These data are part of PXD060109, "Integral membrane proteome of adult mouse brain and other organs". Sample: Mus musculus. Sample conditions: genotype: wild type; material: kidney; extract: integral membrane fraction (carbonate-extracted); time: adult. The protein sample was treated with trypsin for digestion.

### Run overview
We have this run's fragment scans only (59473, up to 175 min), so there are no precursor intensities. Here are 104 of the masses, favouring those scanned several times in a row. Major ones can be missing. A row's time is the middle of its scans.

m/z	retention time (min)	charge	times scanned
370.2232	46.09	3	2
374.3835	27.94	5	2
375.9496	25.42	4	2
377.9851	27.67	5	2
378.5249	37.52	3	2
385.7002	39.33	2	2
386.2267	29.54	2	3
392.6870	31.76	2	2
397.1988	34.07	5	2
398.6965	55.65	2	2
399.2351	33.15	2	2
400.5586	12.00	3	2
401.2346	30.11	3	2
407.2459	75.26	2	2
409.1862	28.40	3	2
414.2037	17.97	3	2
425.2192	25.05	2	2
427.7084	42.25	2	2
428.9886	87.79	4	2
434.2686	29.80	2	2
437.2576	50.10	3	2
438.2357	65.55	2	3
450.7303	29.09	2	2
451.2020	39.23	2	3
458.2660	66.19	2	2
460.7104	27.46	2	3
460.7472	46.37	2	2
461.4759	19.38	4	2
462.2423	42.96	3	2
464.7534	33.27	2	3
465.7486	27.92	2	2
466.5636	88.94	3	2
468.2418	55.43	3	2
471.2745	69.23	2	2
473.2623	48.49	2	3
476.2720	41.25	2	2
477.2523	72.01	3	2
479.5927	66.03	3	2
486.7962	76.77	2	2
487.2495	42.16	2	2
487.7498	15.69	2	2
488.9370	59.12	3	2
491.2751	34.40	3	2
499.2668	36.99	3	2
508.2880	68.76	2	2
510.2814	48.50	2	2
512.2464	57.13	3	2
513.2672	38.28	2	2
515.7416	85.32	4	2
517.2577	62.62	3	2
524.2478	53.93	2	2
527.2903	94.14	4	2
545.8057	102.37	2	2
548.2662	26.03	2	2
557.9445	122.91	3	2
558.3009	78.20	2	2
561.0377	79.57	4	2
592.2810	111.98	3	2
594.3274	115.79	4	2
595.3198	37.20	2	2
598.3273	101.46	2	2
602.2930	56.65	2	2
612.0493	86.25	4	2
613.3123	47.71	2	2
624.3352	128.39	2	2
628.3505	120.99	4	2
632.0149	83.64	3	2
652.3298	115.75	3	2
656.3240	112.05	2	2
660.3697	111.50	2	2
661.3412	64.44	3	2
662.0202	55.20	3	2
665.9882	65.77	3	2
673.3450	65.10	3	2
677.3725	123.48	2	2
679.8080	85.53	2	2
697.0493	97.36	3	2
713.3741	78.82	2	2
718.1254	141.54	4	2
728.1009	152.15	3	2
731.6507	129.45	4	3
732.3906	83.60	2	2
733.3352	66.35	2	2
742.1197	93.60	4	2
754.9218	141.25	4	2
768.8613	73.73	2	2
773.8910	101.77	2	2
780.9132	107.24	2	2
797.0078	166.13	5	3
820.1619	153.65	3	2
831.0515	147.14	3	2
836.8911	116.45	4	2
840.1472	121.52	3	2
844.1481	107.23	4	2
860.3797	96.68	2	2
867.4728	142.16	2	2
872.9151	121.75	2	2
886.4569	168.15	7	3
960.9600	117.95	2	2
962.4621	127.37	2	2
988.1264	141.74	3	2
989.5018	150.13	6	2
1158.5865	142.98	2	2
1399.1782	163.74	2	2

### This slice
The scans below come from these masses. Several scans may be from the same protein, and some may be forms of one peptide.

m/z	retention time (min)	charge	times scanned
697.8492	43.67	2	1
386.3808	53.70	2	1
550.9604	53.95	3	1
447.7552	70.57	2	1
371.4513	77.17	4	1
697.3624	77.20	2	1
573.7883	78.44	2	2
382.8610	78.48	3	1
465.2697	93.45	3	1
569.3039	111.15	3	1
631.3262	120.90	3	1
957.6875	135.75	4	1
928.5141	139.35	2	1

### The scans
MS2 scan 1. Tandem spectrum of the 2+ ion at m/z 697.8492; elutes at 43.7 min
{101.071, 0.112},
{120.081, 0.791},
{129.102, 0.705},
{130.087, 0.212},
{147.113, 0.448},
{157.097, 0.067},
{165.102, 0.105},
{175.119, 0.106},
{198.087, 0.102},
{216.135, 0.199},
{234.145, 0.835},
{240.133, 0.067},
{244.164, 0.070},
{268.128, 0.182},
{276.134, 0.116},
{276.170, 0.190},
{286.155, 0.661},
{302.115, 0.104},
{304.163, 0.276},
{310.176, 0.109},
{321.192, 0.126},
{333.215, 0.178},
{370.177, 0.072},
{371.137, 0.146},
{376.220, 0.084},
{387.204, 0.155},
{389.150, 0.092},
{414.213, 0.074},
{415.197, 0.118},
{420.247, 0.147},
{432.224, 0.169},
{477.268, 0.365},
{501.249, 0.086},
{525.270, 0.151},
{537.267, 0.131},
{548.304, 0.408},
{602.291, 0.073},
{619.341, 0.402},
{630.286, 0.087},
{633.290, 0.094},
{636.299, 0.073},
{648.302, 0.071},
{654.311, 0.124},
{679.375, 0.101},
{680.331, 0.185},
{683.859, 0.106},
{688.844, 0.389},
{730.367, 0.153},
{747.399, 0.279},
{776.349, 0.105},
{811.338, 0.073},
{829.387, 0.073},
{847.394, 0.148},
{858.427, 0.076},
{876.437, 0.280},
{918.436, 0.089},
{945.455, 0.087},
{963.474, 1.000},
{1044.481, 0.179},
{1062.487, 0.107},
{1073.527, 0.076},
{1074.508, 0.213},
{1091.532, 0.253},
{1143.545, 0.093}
Labelled peaks:
| m/z | ion |
|---|---|
| 101.071 | immonium Q |
| 120.081 | immonium F |
| 129.102 | a1 |
| 130.087 | y1-NH3 |
| 147.113 | y1 |
| 157.097 | b1 |
| 216.135 | y2-H2O |
| 234.145 | y2 |
| 276.134 | int(FQ) |
| 276.170 | a2 |
| 286.155 | b2-H2O |
| 304.163 | b2 |
| 310.176 | y7++ |
| 333.215 | y3 |
| 414.213 | b3-H2O |
| 415.197 | b3-NH3 |
| 420.247 | y4 |
| 432.224 | b3 |
| 477.268 | y5 |
| 501.249 | b4-H2O |
| 537.267 | y11-H2O++ |
| 548.304 | y6 |
| 619.341 | y7 |
| 630.286 | b5-H2O |
| 648.302 | b5 |
| 688.844 | p-H2O++ |
| 730.367 | y8-NH3 |
| 747.399 | y8 |
| 776.349 | b6 |
| 829.387 | b7-H2O |
| 847.394 | b7 |
| 858.427 | y9-H2O |
| 876.437 | y9 |
| 918.436 | b8 |
| 945.455 | y10-H2O |
| 963.474 | y10 |
| 1044.481 | b10-H2O |
| 1062.487 | b10 |
| 1073.527 | y11-H2O |
| 1074.508 | y11-NH3 |
| 1091.532 | y11 |
| 1143.545 | b11-H2O |
Sequence: [Formyl]-KFQSEQAAGSVSK
Match probability: 0.90
Other candidates: none found

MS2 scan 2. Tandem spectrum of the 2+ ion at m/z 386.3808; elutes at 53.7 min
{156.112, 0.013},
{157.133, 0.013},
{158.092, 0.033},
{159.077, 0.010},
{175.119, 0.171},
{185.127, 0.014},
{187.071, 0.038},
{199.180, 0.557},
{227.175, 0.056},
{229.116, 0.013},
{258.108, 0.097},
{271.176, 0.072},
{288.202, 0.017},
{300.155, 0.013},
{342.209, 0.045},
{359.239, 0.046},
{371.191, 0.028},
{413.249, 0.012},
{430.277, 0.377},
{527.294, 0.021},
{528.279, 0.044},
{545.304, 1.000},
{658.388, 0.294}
Labelled peaks: no ion series assigned
Sequence: unidentified

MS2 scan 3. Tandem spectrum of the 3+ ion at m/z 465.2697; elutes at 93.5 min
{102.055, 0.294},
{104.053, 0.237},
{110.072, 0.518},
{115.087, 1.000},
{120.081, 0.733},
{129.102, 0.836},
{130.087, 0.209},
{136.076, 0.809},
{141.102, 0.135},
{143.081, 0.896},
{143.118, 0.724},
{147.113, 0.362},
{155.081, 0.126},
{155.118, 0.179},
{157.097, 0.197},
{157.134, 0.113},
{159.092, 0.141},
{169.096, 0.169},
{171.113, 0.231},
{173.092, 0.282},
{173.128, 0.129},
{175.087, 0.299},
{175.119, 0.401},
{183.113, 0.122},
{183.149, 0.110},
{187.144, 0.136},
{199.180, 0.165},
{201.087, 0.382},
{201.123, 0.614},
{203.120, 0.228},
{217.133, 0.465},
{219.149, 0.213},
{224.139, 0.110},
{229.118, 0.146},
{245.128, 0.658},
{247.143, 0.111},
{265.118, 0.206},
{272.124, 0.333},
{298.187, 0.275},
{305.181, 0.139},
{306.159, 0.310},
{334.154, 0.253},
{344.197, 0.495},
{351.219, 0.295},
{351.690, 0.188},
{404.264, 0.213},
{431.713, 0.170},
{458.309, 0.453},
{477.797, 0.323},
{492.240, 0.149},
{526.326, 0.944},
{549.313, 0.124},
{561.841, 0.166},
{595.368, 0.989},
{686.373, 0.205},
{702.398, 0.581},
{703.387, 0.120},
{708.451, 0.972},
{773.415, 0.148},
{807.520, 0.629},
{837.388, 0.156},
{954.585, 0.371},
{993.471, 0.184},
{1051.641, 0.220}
Labelled peaks:
| m/z | ion |
|---|---|
| 102.055 | immonium E |
| 110.072 | immonium H |
| 115.087 | a2 |
| 120.081 | immonium F |
| 141.102 | int(AP-CO) |
| 143.081 | b2 |
| 143.118 | int(AV-CO) |
| 169.096 | int(AP) |
| 171.113 | int(AV) |
| 173.092 | int(AE-CO) |
| 175.119 | y1 |
| 201.087 | int(AE) |
| 217.133 | int(PF-CO) |
| 219.149 | int(FV-CO) |
| 245.128 | int(PF) |
| 247.143 | int(FV) |
| 272.124 | b3 |
| 298.187 | y5++ |
| 344.197 | int(PFV) |
| 404.264 | y7++ |
| 458.309 | y4 |
| 477.797 | y8++ |
| 526.326 | y9++ |
| 561.841 | y10++ |
| 595.368 | y5 |
| 708.451 | y6 |
| 807.520 | y7 |
| 954.585 | y8 |
| 1051.641 | y9 |
Sequence: AAEAPFVIHAVIR
Match probability: 0.99
Other candidates: none found

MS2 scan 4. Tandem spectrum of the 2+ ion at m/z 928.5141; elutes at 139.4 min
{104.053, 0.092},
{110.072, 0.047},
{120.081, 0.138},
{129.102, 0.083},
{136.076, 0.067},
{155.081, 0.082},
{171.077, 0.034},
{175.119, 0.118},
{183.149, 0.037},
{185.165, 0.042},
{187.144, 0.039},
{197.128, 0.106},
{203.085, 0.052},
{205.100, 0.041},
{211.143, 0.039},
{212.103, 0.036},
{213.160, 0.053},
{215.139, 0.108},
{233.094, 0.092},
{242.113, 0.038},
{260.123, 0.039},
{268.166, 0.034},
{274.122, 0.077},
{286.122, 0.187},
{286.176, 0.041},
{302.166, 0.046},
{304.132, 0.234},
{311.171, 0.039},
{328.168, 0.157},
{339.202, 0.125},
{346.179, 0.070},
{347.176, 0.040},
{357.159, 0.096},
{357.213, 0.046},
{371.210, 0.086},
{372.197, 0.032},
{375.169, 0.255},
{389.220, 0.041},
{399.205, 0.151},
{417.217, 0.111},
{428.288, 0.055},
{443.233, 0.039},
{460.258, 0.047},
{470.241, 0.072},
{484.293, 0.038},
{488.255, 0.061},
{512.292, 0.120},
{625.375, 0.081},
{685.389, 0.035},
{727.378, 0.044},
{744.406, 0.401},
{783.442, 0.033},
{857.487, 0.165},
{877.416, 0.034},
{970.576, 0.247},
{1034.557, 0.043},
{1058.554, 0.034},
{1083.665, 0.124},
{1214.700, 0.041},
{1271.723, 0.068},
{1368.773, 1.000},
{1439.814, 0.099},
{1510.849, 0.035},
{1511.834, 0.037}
Labelled peaks:
| m/z | ion |
|---|---|
| 104.053 | immonium M |
| 155.081 | int(PG) |
| 175.119 | y1 |
| 183.149 | int(LP-CO) |
| 185.165 | int(VI-CO) |
| 187.144 | a2 |
| 197.128 | b2-H2O |
| 203.085 | int(MA) |
| 205.100 | int(TM-CO) |
| 211.143 | int(LP) |
| 213.160 | int(VI) |
| 215.139 | b2 |
| 233.094 | int(TM) |
| 274.122 | int(MAA) |
| 286.122 | int(PGM) |
| 304.132 | int(TMA) |
| 328.168 | b3-H2O |
| 346.179 | b3 |
| 357.159 | int(APGM) |
| 375.169 | int(TMAA) |
| 389.220 | a4 |
| 399.205 | b4-H2O |
| 417.217 | b4 |
| 460.258 | a5 |
| 470.241 | b5-H2O |
| 488.255 | b5 |
| 512.292 | int(PGMIL) |
| 625.375 | int(PGMILL) |
| 727.378 | y6-NH3 |
| 744.406 | y6 |
| 857.487 | y7 |
| 970.576 | y8 |
| 1083.665 | y9 |
| 1214.700 | y10 |
| 1271.723 | y11 |
| 1368.773 | y12 |
| 1439.814 | y13 |
| 1510.849 | y14 |
Sequence: ITMAAPGMILLPVIMER
Match probability: 0.99
Other candidates: none found

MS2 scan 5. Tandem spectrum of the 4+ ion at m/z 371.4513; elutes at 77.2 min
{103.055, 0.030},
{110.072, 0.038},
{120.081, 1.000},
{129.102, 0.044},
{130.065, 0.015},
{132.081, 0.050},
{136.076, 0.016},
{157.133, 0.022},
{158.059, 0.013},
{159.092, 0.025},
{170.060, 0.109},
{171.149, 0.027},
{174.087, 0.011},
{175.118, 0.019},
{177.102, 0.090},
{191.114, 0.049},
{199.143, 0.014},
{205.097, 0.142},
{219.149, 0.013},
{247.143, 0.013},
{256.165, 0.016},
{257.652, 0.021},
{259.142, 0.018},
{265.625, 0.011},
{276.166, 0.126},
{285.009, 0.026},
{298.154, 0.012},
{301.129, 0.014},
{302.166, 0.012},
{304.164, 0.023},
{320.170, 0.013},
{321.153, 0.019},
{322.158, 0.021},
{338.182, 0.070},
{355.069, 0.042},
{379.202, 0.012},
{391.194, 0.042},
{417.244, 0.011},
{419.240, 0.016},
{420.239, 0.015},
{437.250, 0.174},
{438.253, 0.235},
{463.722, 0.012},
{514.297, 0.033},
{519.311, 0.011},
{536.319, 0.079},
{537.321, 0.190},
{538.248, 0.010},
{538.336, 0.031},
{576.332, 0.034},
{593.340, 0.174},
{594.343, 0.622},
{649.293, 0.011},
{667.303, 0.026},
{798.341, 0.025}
Labelled peaks:
| m/z | ion |
|---|---|
| 110.072 | immonium H |
| 120.081 | immonium F |
| 136.076 | immonium Y |
| 157.133 | a2 |
| 175.118 | y1 |
| 257.652 | y4++ |
| 304.164 | y2 |
| 379.202 | y9+++ |
| 417.244 | y3 |
| 514.297 | y4 |
Sequence: ALYHLFSHPIER
Match probability: 0.90
Other candidates: none found

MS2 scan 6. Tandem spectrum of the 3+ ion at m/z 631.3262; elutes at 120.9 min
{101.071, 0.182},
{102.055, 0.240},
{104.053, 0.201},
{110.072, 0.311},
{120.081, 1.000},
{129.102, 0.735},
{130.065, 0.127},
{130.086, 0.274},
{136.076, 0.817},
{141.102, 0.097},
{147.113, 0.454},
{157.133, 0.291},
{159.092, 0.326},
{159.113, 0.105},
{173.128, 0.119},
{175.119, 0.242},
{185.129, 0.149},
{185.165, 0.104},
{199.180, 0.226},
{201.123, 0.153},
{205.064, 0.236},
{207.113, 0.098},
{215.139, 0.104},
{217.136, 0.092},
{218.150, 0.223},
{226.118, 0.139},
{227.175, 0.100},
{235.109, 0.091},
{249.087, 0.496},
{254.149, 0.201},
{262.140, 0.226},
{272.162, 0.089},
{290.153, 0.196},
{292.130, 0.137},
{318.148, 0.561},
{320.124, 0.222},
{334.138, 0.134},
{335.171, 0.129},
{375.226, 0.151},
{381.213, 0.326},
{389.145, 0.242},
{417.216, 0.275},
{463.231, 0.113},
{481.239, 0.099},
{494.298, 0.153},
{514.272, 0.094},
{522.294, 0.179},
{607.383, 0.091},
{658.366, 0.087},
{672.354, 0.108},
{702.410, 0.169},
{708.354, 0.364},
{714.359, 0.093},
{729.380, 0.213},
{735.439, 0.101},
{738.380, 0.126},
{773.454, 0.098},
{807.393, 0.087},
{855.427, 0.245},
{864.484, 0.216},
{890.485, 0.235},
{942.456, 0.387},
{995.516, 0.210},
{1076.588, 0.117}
Labelled peaks:
| m/z | ion |
|---|---|
| 101.071 | immonium Q |
| 102.055 | immonium E |
| 104.053 | immonium M |
| 129.102 | y1-H2O |
| 130.086 | y1-NH3 |
| 136.076 | immonium Y |
| 147.113 | y1 |
| 201.123 | y2-NH3 |
| 205.064 | b2 |
| 218.150 | y2 |
| 254.149 | b3-CH4SO |
| 290.153 | a3 |
| 318.148 | b3 |
| 381.213 | y3 |
| 417.216 | b4 |
| 481.239 | int(PPGTQ) |
| 494.298 | y4 |
| 514.272 | b5 |
| 607.383 | y5 |
| 729.380 | y13-H2O++ |
| 735.439 | y6 |
| 738.380 | y13++ |
| 864.484 | y7 |
| 995.516 | y8 |
Sequence: M[Oxidation]GLVPPGTQMEQLLYAK
Match probability: 0.99
Other candidates: none found

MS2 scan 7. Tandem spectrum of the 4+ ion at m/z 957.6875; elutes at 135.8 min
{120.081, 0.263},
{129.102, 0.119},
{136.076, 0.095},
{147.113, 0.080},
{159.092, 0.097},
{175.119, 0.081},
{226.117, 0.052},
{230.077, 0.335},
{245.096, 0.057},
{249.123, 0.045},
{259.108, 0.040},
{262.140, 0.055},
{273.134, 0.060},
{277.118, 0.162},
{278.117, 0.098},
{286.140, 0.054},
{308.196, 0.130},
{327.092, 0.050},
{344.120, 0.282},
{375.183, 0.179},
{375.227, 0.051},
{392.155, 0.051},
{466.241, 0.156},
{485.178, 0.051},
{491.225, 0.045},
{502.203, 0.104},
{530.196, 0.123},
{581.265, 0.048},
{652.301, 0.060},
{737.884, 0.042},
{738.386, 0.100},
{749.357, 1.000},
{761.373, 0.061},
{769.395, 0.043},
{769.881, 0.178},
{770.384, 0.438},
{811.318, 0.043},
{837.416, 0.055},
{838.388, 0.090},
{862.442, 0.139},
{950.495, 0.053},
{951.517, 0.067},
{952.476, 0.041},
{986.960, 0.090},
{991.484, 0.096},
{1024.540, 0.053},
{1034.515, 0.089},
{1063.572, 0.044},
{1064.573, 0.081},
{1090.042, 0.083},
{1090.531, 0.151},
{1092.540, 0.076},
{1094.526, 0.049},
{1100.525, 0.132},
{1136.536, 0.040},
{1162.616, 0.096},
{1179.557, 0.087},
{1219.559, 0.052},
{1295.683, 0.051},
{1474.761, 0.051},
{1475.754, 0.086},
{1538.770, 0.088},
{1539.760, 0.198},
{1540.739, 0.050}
Labelled peaks:
| m/z | ion |
|---|---|
| 120.081 | immonium F |
| 136.076 | immonium Y |
| 159.092 | immonium W |
| 175.119 | y1 |
| 230.077 | b2 |
| 308.196 | int(PPL) |
| 327.092 | b3-NH3 |
| 344.120 | b3 |
| 375.183 | y6++ |
| 466.241 | y3 |
| 502.203 | a4 |
| 530.196 | b4 |
| 581.265 | y4 |
| 652.301 | y5 |
| 749.357 | y6 |
| 862.442 | y7 |
| 991.484 | y8 |
| 1092.540 | y9 |
| 1179.557 | y10 |
Sequence: DNNWPPLPSWC[Carbamidomethyl]PVKPC[Carbamidomethyl]FYQDFSTEIPADYQR
Match probability: 0.90
Other candidates: none found

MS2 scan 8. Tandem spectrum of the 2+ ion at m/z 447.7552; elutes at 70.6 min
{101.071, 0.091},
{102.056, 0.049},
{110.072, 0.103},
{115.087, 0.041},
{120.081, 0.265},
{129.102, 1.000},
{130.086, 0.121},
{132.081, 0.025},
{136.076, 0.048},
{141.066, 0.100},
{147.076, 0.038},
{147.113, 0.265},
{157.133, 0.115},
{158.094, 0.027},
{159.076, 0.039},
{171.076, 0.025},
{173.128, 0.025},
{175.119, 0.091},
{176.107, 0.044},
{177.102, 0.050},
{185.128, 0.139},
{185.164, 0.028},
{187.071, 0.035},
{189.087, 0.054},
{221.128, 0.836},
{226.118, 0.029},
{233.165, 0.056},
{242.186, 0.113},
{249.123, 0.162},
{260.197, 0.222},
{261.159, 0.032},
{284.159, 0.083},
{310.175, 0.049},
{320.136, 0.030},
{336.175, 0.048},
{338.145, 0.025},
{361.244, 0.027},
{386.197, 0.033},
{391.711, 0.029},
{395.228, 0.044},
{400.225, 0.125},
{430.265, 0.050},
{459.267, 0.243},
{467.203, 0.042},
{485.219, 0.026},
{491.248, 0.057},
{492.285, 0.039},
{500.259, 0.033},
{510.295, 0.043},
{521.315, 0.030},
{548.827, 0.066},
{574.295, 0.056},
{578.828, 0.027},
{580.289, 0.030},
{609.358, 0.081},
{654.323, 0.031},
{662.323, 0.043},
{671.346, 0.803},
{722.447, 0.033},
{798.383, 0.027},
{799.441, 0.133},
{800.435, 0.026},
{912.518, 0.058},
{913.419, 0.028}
Labelled peaks: no ion series assigned
Sequence: unassigned

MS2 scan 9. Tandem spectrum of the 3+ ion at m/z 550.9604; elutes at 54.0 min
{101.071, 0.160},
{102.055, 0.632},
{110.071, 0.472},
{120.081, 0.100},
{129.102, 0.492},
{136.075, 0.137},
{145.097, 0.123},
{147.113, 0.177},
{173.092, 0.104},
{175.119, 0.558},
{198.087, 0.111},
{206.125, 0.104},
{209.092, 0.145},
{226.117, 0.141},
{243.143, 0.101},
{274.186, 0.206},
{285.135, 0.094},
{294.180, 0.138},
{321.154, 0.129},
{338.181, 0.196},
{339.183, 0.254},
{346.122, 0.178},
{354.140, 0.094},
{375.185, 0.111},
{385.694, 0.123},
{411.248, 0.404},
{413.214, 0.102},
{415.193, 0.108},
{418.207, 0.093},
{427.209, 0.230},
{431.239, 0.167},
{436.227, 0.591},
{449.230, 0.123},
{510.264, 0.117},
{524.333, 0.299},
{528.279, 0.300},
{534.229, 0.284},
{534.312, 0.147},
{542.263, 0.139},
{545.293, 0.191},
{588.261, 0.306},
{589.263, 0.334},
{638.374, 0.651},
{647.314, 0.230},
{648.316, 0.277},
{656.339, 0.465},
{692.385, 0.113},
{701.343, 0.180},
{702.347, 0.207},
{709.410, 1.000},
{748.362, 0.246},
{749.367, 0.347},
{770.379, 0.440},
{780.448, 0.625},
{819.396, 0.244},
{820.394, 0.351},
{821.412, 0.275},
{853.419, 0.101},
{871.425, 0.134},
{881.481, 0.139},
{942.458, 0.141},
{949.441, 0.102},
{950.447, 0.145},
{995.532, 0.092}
Labelled peaks:
| m/z | ion |
|---|---|
| 101.071 | immonium Q |
| 102.055 | a1 |
| 110.071 | immonium H |
| 145.097 | int(TA-CO) |
| 173.092 | int(TA) |
| 175.119 | y1 |
| 206.125 | y3++ |
| 274.186 | y2 |
| 385.694 | b6++ |
| 411.248 | y3 |
| 415.193 | b3 |
| 427.209 | b7-H2O++ |
| 510.264 | b4-H2O |
| 524.333 | y4 |
| 528.279 | b4 |
| 545.293 | p-NH3+++ |
| 638.374 | y5 |
| 656.339 | b5 |
| 692.385 | y6-NH3 |
| 709.410 | y6 |
| 770.379 | b6 |
| 780.448 | y7 |
| 853.419 | b7-H2O |
| 871.425 | b7 |
| 881.481 | y8 |
| 942.458 | b8 |
| 995.532 | y9 |
Sequence: ERELQNTAANLHVR
Match probability: 0.99
Other candidates: none found

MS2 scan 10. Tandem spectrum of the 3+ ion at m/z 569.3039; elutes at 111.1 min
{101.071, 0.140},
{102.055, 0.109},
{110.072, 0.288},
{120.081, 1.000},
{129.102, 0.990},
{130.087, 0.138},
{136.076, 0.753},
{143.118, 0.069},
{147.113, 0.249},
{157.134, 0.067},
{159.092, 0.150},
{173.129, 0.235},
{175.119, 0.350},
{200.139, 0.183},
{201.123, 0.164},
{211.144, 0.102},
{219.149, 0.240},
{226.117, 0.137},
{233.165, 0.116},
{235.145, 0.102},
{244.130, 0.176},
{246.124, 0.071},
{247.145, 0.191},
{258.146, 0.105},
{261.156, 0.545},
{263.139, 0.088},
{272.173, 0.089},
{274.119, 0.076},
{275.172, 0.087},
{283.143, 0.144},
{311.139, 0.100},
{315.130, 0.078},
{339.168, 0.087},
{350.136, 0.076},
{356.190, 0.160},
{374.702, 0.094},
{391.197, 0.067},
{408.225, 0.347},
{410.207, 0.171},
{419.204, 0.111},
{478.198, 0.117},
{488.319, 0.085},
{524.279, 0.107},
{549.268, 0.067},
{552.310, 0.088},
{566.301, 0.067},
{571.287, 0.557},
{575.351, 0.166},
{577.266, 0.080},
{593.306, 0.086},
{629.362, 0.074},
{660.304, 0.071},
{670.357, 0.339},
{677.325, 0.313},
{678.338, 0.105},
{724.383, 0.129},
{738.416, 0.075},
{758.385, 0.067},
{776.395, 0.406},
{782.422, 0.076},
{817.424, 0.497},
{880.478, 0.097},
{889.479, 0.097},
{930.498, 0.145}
Labelled peaks:
| m/z | ion |
|---|---|
| 101.071 | immonium Q |
| 102.055 | immonium E |
| 120.081 | immonium F |
| 129.102 | y1-H2O |
| 130.087 | y1-NH3 |
| 136.076 | immonium Y |
| 147.113 | y1 |
| 200.139 | b2 |
| 219.149 | int(FV-CO) |
| 235.145 | int(VY-CO) |
| 244.130 | y2-NH3 |
| 247.145 | int(FV) |
| 261.156 | y2 |
| 263.139 | int(VY) |
| 283.143 | int(YF-CO) |
| 311.139 | int(YF) |
| 315.130 | int(GEQ) |
| 339.168 | b6++ |
| 350.136 | int(YGE) |
| 391.197 | y3-NH3 |
| 408.225 | y3 |
| 410.207 | int(FVY) |
| 549.268 | b5 |
| 571.287 | y4 |
| 660.304 | b6-NH3 |
| 670.357 | y5 |
| 677.325 | b6 |
| 758.385 | b7-H2O |
| 776.395 | b7 |
| 817.424 | y6 |
| 889.479 | b8 |
Sequence: AKYGEQVLFVYFNK
Match probability: 0.99
Other candidates: none found

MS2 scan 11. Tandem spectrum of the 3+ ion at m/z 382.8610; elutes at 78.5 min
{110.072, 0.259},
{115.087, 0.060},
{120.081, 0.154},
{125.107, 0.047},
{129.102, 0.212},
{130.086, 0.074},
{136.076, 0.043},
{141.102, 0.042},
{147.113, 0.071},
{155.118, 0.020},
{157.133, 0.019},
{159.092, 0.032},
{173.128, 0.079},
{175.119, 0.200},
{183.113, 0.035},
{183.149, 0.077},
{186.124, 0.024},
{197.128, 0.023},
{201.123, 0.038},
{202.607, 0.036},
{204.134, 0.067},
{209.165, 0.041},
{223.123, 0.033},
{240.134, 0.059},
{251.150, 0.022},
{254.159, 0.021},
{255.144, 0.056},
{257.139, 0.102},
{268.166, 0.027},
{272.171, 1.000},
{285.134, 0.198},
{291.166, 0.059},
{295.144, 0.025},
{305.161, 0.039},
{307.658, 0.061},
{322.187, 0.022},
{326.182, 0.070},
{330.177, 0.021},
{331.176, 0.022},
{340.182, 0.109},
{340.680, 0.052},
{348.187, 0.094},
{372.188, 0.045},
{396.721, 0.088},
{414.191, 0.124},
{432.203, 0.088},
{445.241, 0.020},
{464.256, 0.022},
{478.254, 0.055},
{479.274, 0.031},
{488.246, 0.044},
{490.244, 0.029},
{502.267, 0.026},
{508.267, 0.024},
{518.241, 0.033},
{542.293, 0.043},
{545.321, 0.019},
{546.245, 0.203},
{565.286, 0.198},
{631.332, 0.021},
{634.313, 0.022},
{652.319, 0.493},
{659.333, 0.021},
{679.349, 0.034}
Labelled peaks:
| m/z | ion |
|---|---|
| 110.072 | immonium H |
| 120.081 | immonium F |
| 175.119 | y1 |
| 254.159 | y2-H2O |
| 255.144 | y2-NH3 |
| 257.139 | a2 |
| 272.171 | y2 |
| 285.134 | b2 |
| 295.144 | int(FF) |
| 414.191 | b3-H2O |
| 432.203 | b3 |
| 488.246 | y4 |
| 546.245 | b4 |
| 631.332 | a5 |
| 659.333 | b5 |
Sequence: HFFNITDPR
Match probability: 0.99
Other candidates: none found

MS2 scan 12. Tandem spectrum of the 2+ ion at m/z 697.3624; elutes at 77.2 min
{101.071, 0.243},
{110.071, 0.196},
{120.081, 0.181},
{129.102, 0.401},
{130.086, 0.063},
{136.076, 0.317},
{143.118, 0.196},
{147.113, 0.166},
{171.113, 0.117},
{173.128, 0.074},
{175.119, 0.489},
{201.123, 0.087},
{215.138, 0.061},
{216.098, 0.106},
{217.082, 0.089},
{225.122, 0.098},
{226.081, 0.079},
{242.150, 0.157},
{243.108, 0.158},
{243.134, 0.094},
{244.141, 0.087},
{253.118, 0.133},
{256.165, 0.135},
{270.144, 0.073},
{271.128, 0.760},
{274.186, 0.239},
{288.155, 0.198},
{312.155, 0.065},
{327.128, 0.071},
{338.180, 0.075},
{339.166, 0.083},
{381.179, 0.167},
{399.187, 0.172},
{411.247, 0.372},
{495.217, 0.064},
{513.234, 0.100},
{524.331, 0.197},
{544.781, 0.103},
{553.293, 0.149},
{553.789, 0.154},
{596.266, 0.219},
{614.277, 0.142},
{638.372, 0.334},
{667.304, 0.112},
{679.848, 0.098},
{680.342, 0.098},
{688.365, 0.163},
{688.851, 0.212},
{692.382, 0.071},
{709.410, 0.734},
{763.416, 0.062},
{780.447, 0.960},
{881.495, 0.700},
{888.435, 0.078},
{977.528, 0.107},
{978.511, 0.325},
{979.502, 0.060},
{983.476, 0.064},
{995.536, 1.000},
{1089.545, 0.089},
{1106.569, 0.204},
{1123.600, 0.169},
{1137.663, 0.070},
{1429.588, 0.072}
Relative to scan 9, this peptide measures about 257.15 Da lighter. Recurring here: that scan's y2, y3, y4, y5, y6, y7, y8 and y9. Moved by the same mass: that scan's b4 to 271.128 (b2 here), b5 to 399.187 (b3 here), b6 to 513.234 (b4 here), b7 to 614.277 (b5 here).
Labelled peaks:
| m/z | ion |
|---|---|
| 101.071 | immonium Q |
| 110.071 | immonium H |
| 175.119 | y1 |
| 216.098 | int(NT) |
| 242.150 | int(LQ) |
| 243.108 | int(QN) |
| 243.134 | a2 |
| 253.118 | b2-H2O |
| 271.128 | b2 |
| 274.186 | y2 |
| 381.179 | b3-H2O |
| 399.187 | b3 |
| 411.247 | y3 |
| 495.217 | b4-H2O |
| 513.234 | b4 |
| 524.331 | y4 |
| 553.293 | y10-H2O++ |
| 553.789 | y10-NH3++ |
| 596.266 | b5-H2O |
| 614.277 | b5 |
| 638.372 | y5 |
| 667.304 | b6-H2O |
| 688.851 | p-NH3++ |
| 692.382 | y6-NH3 |
| 709.410 | y6 |
| 763.416 | y7-NH3 |
| 780.447 | y7 |
| 881.495 | y8 |
| 977.528 | y9-H2O |
| 978.511 | y9-NH3 |
| 983.476 | b9 |
| 995.536 | y9 |
| 1106.569 | y10-NH3 |
| 1123.600 | y10 |
Sequence: [Formyl]-ELQNTAANLHVR
Match probability: 0.80
Other candidates: none found

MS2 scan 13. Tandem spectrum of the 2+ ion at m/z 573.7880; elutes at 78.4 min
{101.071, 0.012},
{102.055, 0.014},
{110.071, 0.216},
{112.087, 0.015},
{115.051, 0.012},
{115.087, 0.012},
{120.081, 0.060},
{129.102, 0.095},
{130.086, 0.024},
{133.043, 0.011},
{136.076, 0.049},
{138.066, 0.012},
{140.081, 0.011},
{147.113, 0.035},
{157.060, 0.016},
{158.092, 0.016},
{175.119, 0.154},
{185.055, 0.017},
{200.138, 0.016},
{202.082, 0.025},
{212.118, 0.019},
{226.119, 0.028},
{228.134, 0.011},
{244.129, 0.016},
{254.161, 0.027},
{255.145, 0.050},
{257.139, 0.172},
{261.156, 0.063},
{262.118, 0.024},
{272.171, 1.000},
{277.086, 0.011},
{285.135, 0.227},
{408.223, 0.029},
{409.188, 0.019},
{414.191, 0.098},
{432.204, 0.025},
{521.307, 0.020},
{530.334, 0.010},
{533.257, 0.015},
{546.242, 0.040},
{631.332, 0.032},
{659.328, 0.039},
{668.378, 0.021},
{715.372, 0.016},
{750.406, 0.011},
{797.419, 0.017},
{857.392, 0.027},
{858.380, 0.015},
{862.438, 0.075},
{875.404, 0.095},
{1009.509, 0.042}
Same neutral mass as scan 11, at another charge and at about the same time. Recurring here: that scan's b2, b3, b4, b5, y1 and y2.
Labelled peaks:
| m/z | ion |
|---|---|
| 110.071 | immonium H |
| 112.087 | immonium R-NH3 |
| 120.081 | immonium F |
| 158.092 | y1-NH3 |
| 175.119 | y1 |
| 200.138 | int(NI-CO) |
| 228.134 | int(NI) |
| 254.161 | y2-H2O |
| 255.145 | y2-NH3 |
| 257.139 | a2 |
| 262.118 | int(FN) |
| 272.171 | y2 |
| 285.135 | b2 |
| 409.188 | int(FFN) |
| 414.191 | b3-H2O |
| 432.204 | b3 |
| 546.242 | b4 |
| 631.332 | a5 |
| 659.328 | b5 |
| 715.372 | y6 |
| 857.392 | b7-H2O |
| 858.380 | b7-NH3 |
| 862.438 | y7 |
| 875.404 | b7 |
| 1009.509 | y8 |
Sequence: HFFNITDPR
Match probability: 0.99
Other candidates: none found
Probably mixed in: SNM[Oxidation]EFLFNK (2+), giving y1 147.113, b2 202.082, y2 261.156, y3 408.223, y4 521.307, y5 668.378, y6 797.419

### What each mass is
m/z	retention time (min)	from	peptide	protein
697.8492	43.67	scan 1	[Formyl]-KFQSEQAAGSVSK	Fis1
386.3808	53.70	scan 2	no label	-
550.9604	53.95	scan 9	ERELQNTAANLHVR	Scamp2
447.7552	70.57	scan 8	no label	-
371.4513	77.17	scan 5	ALYHLFSHPIER	Tmem231
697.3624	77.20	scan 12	[Formyl]-ELQNTAANLHVR (uncertain)	Scamp2, if the peptide is right
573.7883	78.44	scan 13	HFFNITDPR	Sfxn2
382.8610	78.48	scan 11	HFFNITDPR	Sfxn2
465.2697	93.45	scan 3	AAEAPFVIHAVIR	Tmem231
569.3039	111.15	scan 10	AKYGEQVLFVYFNK	Sfxn2
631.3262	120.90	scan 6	M[Oxidation]GLVPPGTQMEQLLYAK	Sfxn2
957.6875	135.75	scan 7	DNNWPPLPSWC[Carbamidomethyl]PVKPC[Carbamidomethyl]FYQDFSTEIPADYQR	Scamp2
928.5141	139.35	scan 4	ITMAAPGMILLPVIMER	Sfxn2

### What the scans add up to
- Scans 3 and 5: 2 peptides of Transmembrane protein 231 (Tmem231, Q3U284). These scans cover residues 2-13 and 238-250 of its 315 residues.
- Scans 4, 6, 10, 11 and 13: 4 peptides of Sideroflexin-2 (Sfxn2, Q925N2). These scans cover residues 26-34, 55-71, 233-249 and 307-320 of its 322 residues.
- Scans 7 and 9: 2 peptides of Secretory carrier-associated membrane protein 2 (Scamp2, Q9ERN0). These scans cover residues 103-147 of its 329 residues. Scan 12 may belong here too.